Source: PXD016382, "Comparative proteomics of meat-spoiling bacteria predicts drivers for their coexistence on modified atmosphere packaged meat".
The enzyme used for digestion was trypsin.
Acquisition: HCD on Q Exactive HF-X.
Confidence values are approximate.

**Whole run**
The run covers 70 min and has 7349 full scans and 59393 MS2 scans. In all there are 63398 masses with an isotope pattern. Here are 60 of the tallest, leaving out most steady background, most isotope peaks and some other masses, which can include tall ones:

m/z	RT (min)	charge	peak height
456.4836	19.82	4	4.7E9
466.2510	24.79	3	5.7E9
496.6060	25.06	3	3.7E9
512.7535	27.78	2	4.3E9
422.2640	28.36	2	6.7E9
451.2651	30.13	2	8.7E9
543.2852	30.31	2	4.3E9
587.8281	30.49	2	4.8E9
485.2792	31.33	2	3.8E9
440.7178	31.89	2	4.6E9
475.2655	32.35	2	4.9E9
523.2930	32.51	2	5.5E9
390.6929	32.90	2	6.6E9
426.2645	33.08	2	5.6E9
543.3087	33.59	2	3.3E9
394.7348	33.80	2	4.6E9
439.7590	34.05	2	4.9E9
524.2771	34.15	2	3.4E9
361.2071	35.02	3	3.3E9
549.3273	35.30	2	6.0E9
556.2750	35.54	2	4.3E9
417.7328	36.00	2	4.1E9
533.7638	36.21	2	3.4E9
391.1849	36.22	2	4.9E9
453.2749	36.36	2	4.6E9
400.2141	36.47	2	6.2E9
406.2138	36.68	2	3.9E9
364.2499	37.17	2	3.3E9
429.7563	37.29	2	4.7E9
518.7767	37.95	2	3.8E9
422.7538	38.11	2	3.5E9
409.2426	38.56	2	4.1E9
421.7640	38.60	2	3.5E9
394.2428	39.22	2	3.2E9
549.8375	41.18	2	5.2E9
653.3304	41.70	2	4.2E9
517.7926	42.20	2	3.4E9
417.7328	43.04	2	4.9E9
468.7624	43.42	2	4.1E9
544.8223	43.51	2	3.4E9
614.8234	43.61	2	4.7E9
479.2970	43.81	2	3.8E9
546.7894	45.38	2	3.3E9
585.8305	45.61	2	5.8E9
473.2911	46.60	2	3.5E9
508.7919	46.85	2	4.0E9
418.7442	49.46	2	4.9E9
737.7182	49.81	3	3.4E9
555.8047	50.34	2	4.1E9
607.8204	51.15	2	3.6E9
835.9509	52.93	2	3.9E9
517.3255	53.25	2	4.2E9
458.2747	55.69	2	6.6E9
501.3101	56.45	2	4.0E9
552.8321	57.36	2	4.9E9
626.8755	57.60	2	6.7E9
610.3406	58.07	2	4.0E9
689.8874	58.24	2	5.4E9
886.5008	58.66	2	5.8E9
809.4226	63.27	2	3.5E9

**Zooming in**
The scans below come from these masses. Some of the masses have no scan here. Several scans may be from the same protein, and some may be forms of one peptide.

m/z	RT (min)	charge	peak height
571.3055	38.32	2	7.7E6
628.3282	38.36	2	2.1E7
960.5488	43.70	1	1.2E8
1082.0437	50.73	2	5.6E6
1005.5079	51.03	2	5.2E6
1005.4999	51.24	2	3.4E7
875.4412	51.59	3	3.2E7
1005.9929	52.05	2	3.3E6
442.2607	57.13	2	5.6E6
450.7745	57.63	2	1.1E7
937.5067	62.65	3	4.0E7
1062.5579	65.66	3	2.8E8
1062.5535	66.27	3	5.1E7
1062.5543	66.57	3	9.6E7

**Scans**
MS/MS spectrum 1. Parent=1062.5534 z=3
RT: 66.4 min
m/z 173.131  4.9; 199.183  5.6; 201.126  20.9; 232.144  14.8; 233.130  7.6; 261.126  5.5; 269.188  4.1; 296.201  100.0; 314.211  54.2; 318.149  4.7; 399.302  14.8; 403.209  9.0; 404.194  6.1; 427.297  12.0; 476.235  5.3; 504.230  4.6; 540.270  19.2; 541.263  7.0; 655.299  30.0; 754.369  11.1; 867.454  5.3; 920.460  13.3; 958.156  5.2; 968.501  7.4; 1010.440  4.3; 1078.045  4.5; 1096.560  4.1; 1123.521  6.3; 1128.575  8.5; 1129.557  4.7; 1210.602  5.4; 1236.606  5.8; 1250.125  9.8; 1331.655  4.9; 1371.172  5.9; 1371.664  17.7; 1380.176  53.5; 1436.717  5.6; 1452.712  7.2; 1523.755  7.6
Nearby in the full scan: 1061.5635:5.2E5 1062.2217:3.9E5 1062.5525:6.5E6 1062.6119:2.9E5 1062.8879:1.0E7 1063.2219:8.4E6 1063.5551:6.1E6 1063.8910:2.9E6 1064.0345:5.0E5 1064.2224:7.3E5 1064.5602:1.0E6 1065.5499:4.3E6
Leading candidate: LSILPYGWTFEELLANQNQTLVNHGN(deam)GR
Certainty: uncertain
Not ruled out: LSILPYGWTFEELLANQNQTLVN(deam)HGNGR (uncertain)
These differ only in where the modification sits.
From: Glycerol-3-phosphate ABC transporter, periplasmic glycerol-3-phosphate-binding protein (TC 3.A.1.1.3) (C122C_0020, A0ABM9V692)
Peak annotations (best match):
- y2 +GR, 232.14
- y4 +GN(deam), 404.19
- y6 +NH, 655.30
- y7 +V, 754.37
- y8 +L, 867.45
- y9 +T, 968.50
- y10 +Q, 1096.56
- y11 +N, 1210.60
- y13 +NQ, 1452.71
- y14 +A, 1523.76
- y19(2+), 1078.05
- y20(2+) +T, 1128.58
- y22(2+) +GW, 1250.13
- y23(2+) +Y, 1331.66
- y24(2+) +P, 1380.18
- y25(3+) +L, 958.16
- b2 +LS, 201.13
- b3 +I, 314.21
- b4 +L, 427.30
- b12, 1436.72
- y10-NH3(2+), 540.27
- y24-H2O(2+), 1371.17
- y24-NH3(2+), 1371.66
- b3-H2O, 296.20
- a2, 173.13
- a4, 399.30
- internal PY-CO, 233.13
- internal PY, 261.13
- internal PYG, 318.15
- internal PYGW, 504.23

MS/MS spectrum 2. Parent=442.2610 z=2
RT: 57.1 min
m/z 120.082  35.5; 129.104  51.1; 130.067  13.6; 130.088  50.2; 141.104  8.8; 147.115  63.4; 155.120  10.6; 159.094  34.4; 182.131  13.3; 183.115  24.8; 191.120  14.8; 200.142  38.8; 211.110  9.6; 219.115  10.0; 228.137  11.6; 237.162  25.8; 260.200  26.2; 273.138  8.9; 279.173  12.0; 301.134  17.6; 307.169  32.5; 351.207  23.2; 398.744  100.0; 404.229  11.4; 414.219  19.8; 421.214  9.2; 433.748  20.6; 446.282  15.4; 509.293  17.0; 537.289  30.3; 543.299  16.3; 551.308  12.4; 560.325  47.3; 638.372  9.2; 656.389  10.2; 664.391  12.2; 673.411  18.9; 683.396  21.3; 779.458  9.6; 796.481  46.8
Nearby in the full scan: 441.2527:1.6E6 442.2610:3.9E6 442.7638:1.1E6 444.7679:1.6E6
Leading candidate: N(-nh3)ILNWLK
Certainty: favoured
Not ruled out: none in contention
From: Glycerol-3-phosphate ABC transporter, periplasmic glycerol-3-phosphate-binding protein (TC 3.A.1.1.3) (C122C_0020, A0ABM9V692), if the peptide is right
Peak annotations:
- y1 +K, 147.12
- y2 +L, 260.20
- y3 +W, 446.28
- y4 +N, 560.33
- y5 +L, 673.41
- b2 +N(-nh3)I, 211.11
- y1-H2O, 129.10
- y1-NH3, 130.09
- y4-NH3, 543.30
- y5-NH3, 656.39
- b3-NH3, 307.17
- b4-NH3, 421.21
- a2, 183.12
- precursor-NH3(2+), 433.75
- internal LNW, 414.22
- immonium W, 159.09

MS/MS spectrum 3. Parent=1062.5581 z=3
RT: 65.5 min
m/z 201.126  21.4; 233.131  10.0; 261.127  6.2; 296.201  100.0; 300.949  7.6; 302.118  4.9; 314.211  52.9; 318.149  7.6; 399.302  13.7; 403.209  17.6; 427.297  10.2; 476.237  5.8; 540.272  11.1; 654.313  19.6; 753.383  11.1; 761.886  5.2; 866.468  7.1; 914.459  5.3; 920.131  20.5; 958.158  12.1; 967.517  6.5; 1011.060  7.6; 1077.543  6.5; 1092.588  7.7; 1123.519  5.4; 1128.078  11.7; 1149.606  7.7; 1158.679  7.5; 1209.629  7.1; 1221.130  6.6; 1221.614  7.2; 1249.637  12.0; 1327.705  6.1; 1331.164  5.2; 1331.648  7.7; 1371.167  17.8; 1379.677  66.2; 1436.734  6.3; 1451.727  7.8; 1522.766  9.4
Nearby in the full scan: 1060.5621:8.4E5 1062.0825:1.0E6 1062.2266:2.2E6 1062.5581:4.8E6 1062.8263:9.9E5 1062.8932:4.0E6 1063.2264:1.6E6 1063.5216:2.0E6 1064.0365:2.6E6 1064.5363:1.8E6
Leading candidate: LSILPYGWTFEELLANQNQTLVNHGNGR at M+1
Certainty: secure
Not ruled out: none in contention
From: Glycerol-3-phosphate ABC transporter, periplasmic glycerol-3-phosphate-binding protein (TC 3.A.1.1.3) (C122C_0020, A0ABM9V692)
Peak annotations:
- y4, 403.21
- y5 +H, 540.27
- y6 +N, 654.31
- y7 +V, 753.38
- y8 +L, 866.47
- y9 +T, 967.52
- y11 +NQ, 1209.63
- y13 +NQ, 1451.73
- y14 +A, 1522.77
- y14(2+), 761.89
- y19(2+), 1077.54
- y20(2+) +T, 1128.08
- y21(2+) +W, 1221.13
- y22(2+) +G, 1249.64
- y23(2+) +Y, 1331.16
- y24(2+) +P, 1379.68
- b2 +LS, 201.13
- b3 +I, 314.21
- b4 +L, 427.30
- b12, 1436.73
- y24-NH3(2+), 1371.17
- b3-H2O, 296.20
- a4, 399.30
- internal PY-CO, 233.13
- internal PY, 261.13
- internal PYG, 318.15

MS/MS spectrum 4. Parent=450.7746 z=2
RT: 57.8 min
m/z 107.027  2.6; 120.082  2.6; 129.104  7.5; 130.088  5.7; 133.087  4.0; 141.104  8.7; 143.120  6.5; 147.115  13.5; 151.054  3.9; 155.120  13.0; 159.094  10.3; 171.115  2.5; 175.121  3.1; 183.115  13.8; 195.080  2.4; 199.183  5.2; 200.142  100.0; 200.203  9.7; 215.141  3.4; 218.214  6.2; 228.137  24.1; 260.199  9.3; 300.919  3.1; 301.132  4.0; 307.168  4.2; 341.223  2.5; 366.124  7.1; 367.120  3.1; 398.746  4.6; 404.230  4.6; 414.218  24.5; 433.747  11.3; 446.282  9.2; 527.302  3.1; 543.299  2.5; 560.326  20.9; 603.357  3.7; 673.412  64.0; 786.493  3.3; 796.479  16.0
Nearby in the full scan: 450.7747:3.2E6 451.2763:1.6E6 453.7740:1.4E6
Leading candidate: NILNWLK
Certainty: secure
Not ruled out: none in contention
From: Glycerol-3-phosphate ABC transporter, periplasmic glycerol-3-phosphate-binding protein (TC 3.A.1.1.3) (C122C_0020, A0ABM9V692)
Peak annotations:
- y1 +K, 147.12
- y2 +L, 260.20
- y3 +W, 446.28
- y4 +N, 560.33
- y5 +L, 673.41
- y6 +I, 786.49
- b2 +NI, 228.14
- b3 +L, 341.22
- y1-H2O, 129.10
- y1-NH3, 130.09
- y4-NH3, 543.30
- a2, 200.14
- internal NW, 301.13
- internal LNW, 414.22
- internal ILNW, 527.30
- immonium W, 159.09

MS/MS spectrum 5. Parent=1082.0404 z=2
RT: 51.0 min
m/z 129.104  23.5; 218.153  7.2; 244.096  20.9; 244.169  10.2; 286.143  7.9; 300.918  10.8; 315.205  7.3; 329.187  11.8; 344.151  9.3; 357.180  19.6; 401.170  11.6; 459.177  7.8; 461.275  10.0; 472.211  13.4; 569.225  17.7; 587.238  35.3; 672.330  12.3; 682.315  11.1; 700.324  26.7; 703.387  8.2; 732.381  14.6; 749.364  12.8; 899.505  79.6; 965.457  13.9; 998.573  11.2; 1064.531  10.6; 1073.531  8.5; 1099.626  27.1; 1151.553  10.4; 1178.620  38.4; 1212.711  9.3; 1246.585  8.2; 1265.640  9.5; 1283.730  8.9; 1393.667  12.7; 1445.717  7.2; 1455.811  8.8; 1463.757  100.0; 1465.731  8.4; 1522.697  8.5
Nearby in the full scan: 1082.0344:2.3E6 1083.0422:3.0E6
Leading candidate: DAGIDDLPTSPTYEQVTAAAK
Certainty: probable
Not ruled out: none in contention
From: Glycerol-3-phosphate ABC transporter, periplasmic glycerol-3-phosphate-binding protein (TC 3.A.1.1.3) (C122C_0020, A0ABM9V692)
Peak annotations:
- y2 +AK, 218.15
- y5 +TAA, 461.28
- y11, 1178.62
- y12 +S, 1265.64
- y14 +PT, 1463.76
- y14(2+), 732.38
- b3 +DAG, 244.10
- b4 +I, 357.18
- b5 +D, 472.21
- b6 +D, 587.24
- b7 +L, 700.32
- y1-H2O, 129.10
- y10-NH3, 1064.53
- b6-H2O, 569.23
- b7-H2O, 682.32
- a4, 329.19
- a7, 672.33
- precursor-NH3(2+), 1073.53
- internal GID, 286.14
- internal IDD, 344.15
- internal GIDD, 401.17
Likely interfering peptide: GM(ox)SVTDTGDAITVPVGEATLGR [z=2] - y9 899.51, y10 998.57, y11 1099.63, y12 1212.71

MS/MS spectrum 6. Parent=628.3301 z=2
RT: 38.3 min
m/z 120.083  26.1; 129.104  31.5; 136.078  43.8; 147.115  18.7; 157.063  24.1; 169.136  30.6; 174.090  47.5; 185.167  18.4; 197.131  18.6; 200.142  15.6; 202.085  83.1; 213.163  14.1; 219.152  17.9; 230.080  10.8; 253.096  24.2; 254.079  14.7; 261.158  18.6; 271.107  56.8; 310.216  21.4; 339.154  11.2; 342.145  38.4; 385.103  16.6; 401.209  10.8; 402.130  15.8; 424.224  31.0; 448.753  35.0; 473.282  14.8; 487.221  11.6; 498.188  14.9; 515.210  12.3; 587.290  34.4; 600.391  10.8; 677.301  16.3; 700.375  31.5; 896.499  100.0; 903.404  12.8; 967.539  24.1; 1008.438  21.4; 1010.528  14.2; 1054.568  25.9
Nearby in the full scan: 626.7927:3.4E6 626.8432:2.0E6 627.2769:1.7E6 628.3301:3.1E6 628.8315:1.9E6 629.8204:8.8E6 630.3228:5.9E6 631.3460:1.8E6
Leading candidate: NSSAPVLYYNK
Certainty: secure
Not ruled out: none in contention
From: Glycerol-3-phosphate ABC transporter, periplasmic glycerol-3-phosphate-binding protein (TC 3.A.1.1.3) (C122C_0020, A0ABM9V692)
Peak annotations:
- y1 +K, 147.12
- y2 +N, 261.16
- y3 +Y, 424.22
- y4 +Y, 587.29
- y5 +L, 700.38
- y7 +PV, 896.50
- y7(2+), 448.75
- y8 +A, 967.54
- y9 +S, 1054.57
- b2 +NS, 202.09
- y1-H2O, 129.10
- b3-H2O, 271.11
- b4-H2O, 342.15
- a2, 174.09
- internal PV-CO, 169.14
- internal VL-CO, 185.17
- internal PV, 197.13
- internal VL, 213.16
- internal PVL, 310.22
- internal PVLY, 473.28
- immonium Y, 136.08

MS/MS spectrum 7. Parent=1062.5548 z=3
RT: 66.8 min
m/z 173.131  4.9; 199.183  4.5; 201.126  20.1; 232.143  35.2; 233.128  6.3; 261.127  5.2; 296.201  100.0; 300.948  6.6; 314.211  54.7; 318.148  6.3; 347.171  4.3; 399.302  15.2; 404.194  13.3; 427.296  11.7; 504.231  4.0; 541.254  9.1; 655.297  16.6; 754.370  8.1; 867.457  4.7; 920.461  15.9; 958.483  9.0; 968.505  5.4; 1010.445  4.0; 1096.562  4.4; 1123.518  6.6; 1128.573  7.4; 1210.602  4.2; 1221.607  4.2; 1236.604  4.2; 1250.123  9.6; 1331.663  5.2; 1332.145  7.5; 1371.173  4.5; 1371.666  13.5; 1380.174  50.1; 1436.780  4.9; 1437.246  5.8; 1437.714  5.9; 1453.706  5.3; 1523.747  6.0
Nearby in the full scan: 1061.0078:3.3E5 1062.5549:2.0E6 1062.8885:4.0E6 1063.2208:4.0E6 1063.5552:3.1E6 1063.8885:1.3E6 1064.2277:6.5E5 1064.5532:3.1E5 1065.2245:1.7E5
Leading candidate: LSILPYGWTFEELLANQNQTLVNHGN(deam)GR
Certainty: secure
Not ruled out: none in contention
From: Glycerol-3-phosphate ABC transporter, periplasmic glycerol-3-phosphate-binding protein (TC 3.A.1.1.3) (C122C_0020, A0ABM9V692)
Peak annotations:
- y2 +GR, 232.14
- y3 +N(deam), 347.17
- y4 +G, 404.19
- y5 +H, 541.25
- y6 +N, 655.30
- y7 +V, 754.37
- y8 +L, 867.46
- y9 +T, 968.51
- y10 +Q, 1096.56
- y11 +N, 1210.60
- y14 +ANQ, 1523.75
- y20(2+), 1128.57
- y21(2+) +W, 1221.61
- y22(2+) +G, 1250.12
- y23(2+) +Y, 1331.66
- y24(2+) +P, 1380.17
- b2 +LS, 201.13
- b3 +I, 314.21
- b4 +L, 427.30
- y24-H2O(2+), 1371.17
- y24-NH3(2+), 1371.67
- b3-H2O, 296.20
- a2, 173.13
- a4, 399.30
- internal PY, 261.13
- internal PYG, 318.15
- internal PYGW, 504.23

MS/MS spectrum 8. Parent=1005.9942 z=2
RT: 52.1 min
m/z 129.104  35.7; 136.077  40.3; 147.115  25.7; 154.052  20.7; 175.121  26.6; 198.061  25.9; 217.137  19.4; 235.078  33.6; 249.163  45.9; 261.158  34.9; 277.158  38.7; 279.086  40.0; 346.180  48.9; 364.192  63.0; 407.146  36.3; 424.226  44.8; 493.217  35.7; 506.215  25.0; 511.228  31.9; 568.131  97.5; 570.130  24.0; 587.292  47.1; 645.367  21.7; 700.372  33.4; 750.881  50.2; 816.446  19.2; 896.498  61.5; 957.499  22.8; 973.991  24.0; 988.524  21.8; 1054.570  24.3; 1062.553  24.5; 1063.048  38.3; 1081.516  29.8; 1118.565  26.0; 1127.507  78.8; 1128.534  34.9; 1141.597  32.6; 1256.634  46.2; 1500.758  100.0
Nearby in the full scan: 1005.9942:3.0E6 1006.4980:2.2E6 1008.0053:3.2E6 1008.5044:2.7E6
Against scan 6, this peptide measures about 755.33 Da heavier. Recurring here: that scan's y1, y2, y3, y4, y5, y7 and y9.
Leading candidate: LYSM(ox)PFN(deam)SSAPVLYYNK
Certainty: secure
Not ruled out: none in contention
From: Glycerol-3-phosphate ABC transporter, periplasmic glycerol-3-phosphate-binding protein (TC 3.A.1.1.3) (C122C_0020, A0ABM9V692)
Peak annotations:
- y1 +K, 147.12
- y2 +N, 261.16
- y3 +Y, 424.23
- y4 +Y, 587.29
- y5 +L, 700.37
- y7 +PV, 896.50
- y9 +SA, 1054.57
- y10 +S, 1141.60
- y11 +N(deam), 1256.63
- y13 +PF, 1500.76
- y13(2+), 750.88
- b2 +LY, 277.16
- b3 +S, 364.19
- b4 +M(ox), 511.23
- y1-H2O, 129.10
- b3-H2O, 346.18
- b4-H2O, 493.22
- a2, 249.16
- precursor-CH4SO(2+), 973.99
- internal SM(ox), 235.08
- immonium Y, 136.08

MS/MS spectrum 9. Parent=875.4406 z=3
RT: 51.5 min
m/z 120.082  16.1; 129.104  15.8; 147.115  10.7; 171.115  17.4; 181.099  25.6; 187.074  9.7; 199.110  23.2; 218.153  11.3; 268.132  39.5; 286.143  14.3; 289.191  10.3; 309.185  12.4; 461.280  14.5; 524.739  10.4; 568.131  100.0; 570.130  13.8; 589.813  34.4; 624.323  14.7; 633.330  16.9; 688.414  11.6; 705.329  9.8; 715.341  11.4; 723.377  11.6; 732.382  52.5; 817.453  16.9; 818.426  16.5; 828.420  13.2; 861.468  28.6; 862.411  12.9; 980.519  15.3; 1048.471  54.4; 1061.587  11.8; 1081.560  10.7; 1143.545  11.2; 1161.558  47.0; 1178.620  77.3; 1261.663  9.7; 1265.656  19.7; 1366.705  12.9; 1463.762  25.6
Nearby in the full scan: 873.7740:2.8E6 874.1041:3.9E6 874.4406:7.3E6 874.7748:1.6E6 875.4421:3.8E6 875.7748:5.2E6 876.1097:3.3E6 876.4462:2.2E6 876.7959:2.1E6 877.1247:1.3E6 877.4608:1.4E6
Relative to scan 5, the neutral mass is about 461.23 Da heavier. Recurring here: that scan's y2, y5, y11, y12, y14 and y14(2+). Moved by the same mass: scan 5's b3 to 705.33 (b7 here), b6 to 1048.47 (b10 here), b7 to 1161.56 (b11 here).
Leading candidate: DAFKDAGIDDLPTSPTYEQVTAAAK
Certainty: secure
Not ruled out: none in contention
From: Glycerol-3-phosphate ABC transporter, periplasmic glycerol-3-phosphate-binding protein (TC 3.A.1.1.3) (C122C_0020, A0ABM9V692)
Peak annotations:
- y1 +K, 147.12
- y2 +A, 218.15
- y3 +A, 289.19
- y5 +TA, 461.28
- y7 +QV, 688.41
- y8 +E, 817.45
- y9 +Y, 980.52
- y10 +T, 1081.56
- y11 +P, 1178.62
- y11(2+), 589.81
- y12 +S, 1265.66
- y12(2+), 633.33
- y13 +T, 1366.71
- y14 +P, 1463.76
- y14(2+), 732.38
- b2 +DA, 187.07
- b7, 705.33
- b10 +IDD, 1048.47
- b10(2+), 524.74
- b11 +L, 1161.56
- y1-H2O, 129.10
- y12-H2O(2+), 624.32
- y14-H2O(2+), 723.38
- b11-H2O, 1143.55
- b14-NH3(2+), 715.34
- internal GI, 171.12
- internal PT-H2O, 181.10
- internal PT, 199.11
- internal GID, 286.14
- immonium F, 120.08

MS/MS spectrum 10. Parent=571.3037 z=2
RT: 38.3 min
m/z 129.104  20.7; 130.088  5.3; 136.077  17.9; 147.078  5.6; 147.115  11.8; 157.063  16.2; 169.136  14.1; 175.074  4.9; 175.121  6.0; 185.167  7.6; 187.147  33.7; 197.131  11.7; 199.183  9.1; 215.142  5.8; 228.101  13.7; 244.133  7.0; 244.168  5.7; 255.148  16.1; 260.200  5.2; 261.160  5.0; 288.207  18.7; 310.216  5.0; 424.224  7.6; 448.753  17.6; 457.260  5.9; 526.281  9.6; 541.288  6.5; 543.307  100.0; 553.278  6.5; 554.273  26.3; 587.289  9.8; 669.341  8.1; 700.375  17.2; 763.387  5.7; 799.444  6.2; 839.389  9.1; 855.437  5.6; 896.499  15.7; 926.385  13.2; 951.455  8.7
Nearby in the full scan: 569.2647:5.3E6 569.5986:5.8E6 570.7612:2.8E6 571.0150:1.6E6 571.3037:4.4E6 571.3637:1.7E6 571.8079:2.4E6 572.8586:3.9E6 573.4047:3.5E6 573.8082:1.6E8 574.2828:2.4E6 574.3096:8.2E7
Against scan 6, the neutral mass is about 114.05 Da lighter. Recurring here: scan 6's y1, y2, y3, y4, y5, y7 and y7(2+).
Leading candidate: SSAPVLYYNK
Certainty: secure
Not ruled out: none in contention
From: Glycerol-3-phosphate ABC transporter, periplasmic glycerol-3-phosphate-binding protein (TC 3.A.1.1.3) (C122C_0020, A0ABM9V692)
Peak annotations:
- y1 +K, 147.12
- y2 +N, 261.16
- y3 +Y, 424.22
- y4 +Y, 587.29
- y5 +L, 700.38
- y6 +V, 799.44
- y7 +P, 896.50
- y7(2+), 448.75
- b2 +SS, 175.07
- y1-H2O, 129.10
- y1-NH3, 130.09
- y2-NH3, 244.13
- b2-H2O, 157.06
- b3-H2O, 228.10
- a2, 147.08
- internal PVL, 310.22
- immonium Y, 136.08

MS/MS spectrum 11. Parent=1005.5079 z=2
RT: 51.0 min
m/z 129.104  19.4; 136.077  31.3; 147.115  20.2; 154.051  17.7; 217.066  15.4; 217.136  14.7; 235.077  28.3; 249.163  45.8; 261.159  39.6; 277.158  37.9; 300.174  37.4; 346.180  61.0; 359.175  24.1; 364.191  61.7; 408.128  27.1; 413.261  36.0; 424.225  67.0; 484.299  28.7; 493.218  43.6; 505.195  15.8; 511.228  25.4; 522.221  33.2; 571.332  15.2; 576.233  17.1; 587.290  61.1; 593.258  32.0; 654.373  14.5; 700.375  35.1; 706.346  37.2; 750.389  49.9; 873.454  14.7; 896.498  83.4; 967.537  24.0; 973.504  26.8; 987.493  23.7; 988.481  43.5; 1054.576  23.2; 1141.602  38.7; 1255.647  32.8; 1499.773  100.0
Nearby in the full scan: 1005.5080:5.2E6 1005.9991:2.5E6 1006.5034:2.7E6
Against scan 8, the neutral mass is about 0.97 Da lighter. Shared peaks include that scan's y1, y2, y3, y4, y5, y7, y9 and y10. Shifted by that mass, divided by the ion's charge: that scan's y11 to 1255.65, y13 to 1499.77, y13(2+) to 750.39.
Leading candidate: LYSM(ox)PFNSSAPVLYYNK
Certainty: probable
Not ruled out: none in contention
From: Glycerol-3-phosphate ABC transporter, periplasmic glycerol-3-phosphate-binding protein (TC 3.A.1.1.3) (C122C_0020, A0ABM9V692)
Peak annotations:
- y1 +K, 147.12
- y2 +N, 261.16
- y3 +Y, 424.23
- y4 +Y, 587.29
- y5 +L, 700.38
- y7 +PV, 896.50
- y8 +A, 967.54
- y9 +S, 1054.58
- y10 +S, 1141.60
- y11 +N, 1255.65
- y13 +PF, 1499.77
- y13(2+), 750.39
- b2 +LY, 277.16
- b3 +S, 364.19
- b4 +M(ox), 511.23
- y1-H2O, 129.10
- b3-H2O, 346.18
- b4-H2O, 493.22
- a2, 249.16
- precursor-CH4SO(2+), 973.50
- internal SM(ox)-H2O, 217.07
- internal SM(ox), 235.08
- internal PFN, 359.18
- immonium Y, 136.08

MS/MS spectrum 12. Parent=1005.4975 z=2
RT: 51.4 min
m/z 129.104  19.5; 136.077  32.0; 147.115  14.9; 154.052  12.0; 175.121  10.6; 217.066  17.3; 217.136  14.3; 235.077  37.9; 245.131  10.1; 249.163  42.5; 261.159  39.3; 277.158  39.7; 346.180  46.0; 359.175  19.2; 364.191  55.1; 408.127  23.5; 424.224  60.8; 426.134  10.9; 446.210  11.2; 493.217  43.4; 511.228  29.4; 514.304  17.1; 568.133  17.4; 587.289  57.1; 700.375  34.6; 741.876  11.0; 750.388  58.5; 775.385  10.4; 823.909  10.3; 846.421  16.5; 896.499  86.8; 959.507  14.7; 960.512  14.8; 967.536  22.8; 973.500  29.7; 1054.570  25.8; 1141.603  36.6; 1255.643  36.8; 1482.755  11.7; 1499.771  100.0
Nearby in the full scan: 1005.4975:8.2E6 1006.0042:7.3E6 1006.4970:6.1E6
Same precursor as scan 11 and at about the same time. The peaks in common include scan 11's y5, y7, y8, y9, y10, y11, y13 and y13(2+).
Leading candidate: LYSM(ox)PFNSSAPVLYYNK
Certainty: secure
Not ruled out: none in contention
From: Glycerol-3-phosphate ABC transporter, periplasmic glycerol-3-phosphate-binding protein (TC 3.A.1.1.3) (C122C_0020, A0ABM9V692)
Peak annotations:
- y1 +K, 147.12
- y2 +N, 261.16
- y3 +Y, 424.22
- y4 +Y, 587.29
- y5 +L, 700.38
- y7 +PV, 896.50
- y8 +A, 967.54
- y9 +S, 1054.57
- y10 +S, 1141.60
- y11 +N, 1255.64
- y13 +PF, 1499.77
- y13(2+), 750.39
- y14(2+) +M(ox), 823.91
- b2 +LY, 277.16
- b3 +S, 364.19
- b4 +M(ox), 511.23
- y1-H2O, 129.10
- y13-NH3, 1482.76
- y13-NH3(2+), 741.88
- b3-H2O, 346.18
- b4-H2O, 493.22
- a2, 249.16
- precursor-CH4SO(2+), 973.50
- internal SM(ox)-H2O, 217.07
- internal PF-CO, 217.14
- internal SM(ox), 235.08
- internal PF, 245.13
- internal PFN, 359.18
- internal PFNS, 446.21
- immonium Y, 136.08

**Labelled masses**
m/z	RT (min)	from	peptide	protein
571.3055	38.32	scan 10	SSAPVLYYNK	Glycerol-3-phosphate ABC transporter, periplasmic glycerol-3-phosphate-binding protein (TC 3.A.1.1.3) (A0ABM9V692)
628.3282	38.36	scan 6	NSSAPVLYYNK	Glycerol-3-phosphate ABC transporter, periplasmic glycerol-3-phosphate-binding protein (TC 3.A.1.1.3) (A0ABM9V692)
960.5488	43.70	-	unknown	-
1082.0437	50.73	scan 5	DAGIDDLPTSPTYEQVTAAAK	Glycerol-3-phosphate ABC transporter, periplasmic glycerol-3-phosphate-binding protein (TC 3.A.1.1.3) (A0ABM9V692)
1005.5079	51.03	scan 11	LYSM(ox)PFNSSAPVLYYNK	Glycerol-3-phosphate ABC transporter, periplasmic glycerol-3-phosphate-binding protein (TC 3.A.1.1.3) (A0ABM9V692)
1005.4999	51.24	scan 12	LYSM(ox)PFNSSAPVLYYNK	Glycerol-3-phosphate ABC transporter, periplasmic glycerol-3-phosphate-binding protein (TC 3.A.1.1.3) (A0ABM9V692)
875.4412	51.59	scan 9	DAFKDAGIDDLPTSPTYEQVTAAAK	Glycerol-3-phosphate ABC transporter, periplasmic glycerol-3-phosphate-binding protein (TC 3.A.1.1.3) (A0ABM9V692)
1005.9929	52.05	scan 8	LYSM(ox)PFN(deam)SSAPVLYYNK	Glycerol-3-phosphate ABC transporter, periplasmic glycerol-3-phosphate-binding protein (TC 3.A.1.1.3) (A0ABM9V692)
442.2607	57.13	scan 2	N(-nh3)ILNWLK (uncertain)	Glycerol-3-phosphate ABC transporter, periplasmic glycerol-3-phosphate-binding protein (TC 3.A.1.1.3) (A0ABM9V692), if the peptide is right
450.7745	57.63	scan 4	NILNWLK	Glycerol-3-phosphate ABC transporter, periplasmic glycerol-3-phosphate-binding protein (TC 3.A.1.1.3) (A0ABM9V692)
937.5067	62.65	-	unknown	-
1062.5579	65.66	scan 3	LSILPYGWTFEELLANQNQTLVNHGNGR at M+1	Glycerol-3-phosphate ABC transporter, periplasmic glycerol-3-phosphate-binding protein (TC 3.A.1.1.3) (A0ABM9V692)
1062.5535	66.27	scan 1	LSILPYGWTFEELLANQNQTLVNHGN(deam)GR (site uncertain)	Glycerol-3-phosphate ABC transporter, periplasmic glycerol-3-phosphate-binding protein (TC 3.A.1.1.3) (A0ABM9V692)
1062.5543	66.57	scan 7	LSILPYGWTFEELLANQNQTLVNHGN(deam)GR	Glycerol-3-phosphate ABC transporter, periplasmic glycerol-3-phosphate-binding protein (TC 3.A.1.1.3) (A0ABM9V692)

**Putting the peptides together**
- Scans 1, 3, 4, 5, 6, 7, 8, 9, 10, 11 and 12: 7 peptides of Glycerol-3-phosphate ABC transporter, periplasmic glycerol-3-phosphate-binding protein (TC 3.A.1.1.3) (C122C_0020, A0ABM9V692). These scans cover residues 140-181, 192-219 and 235-241 of its 442 residues. Scan 2 may belong here too.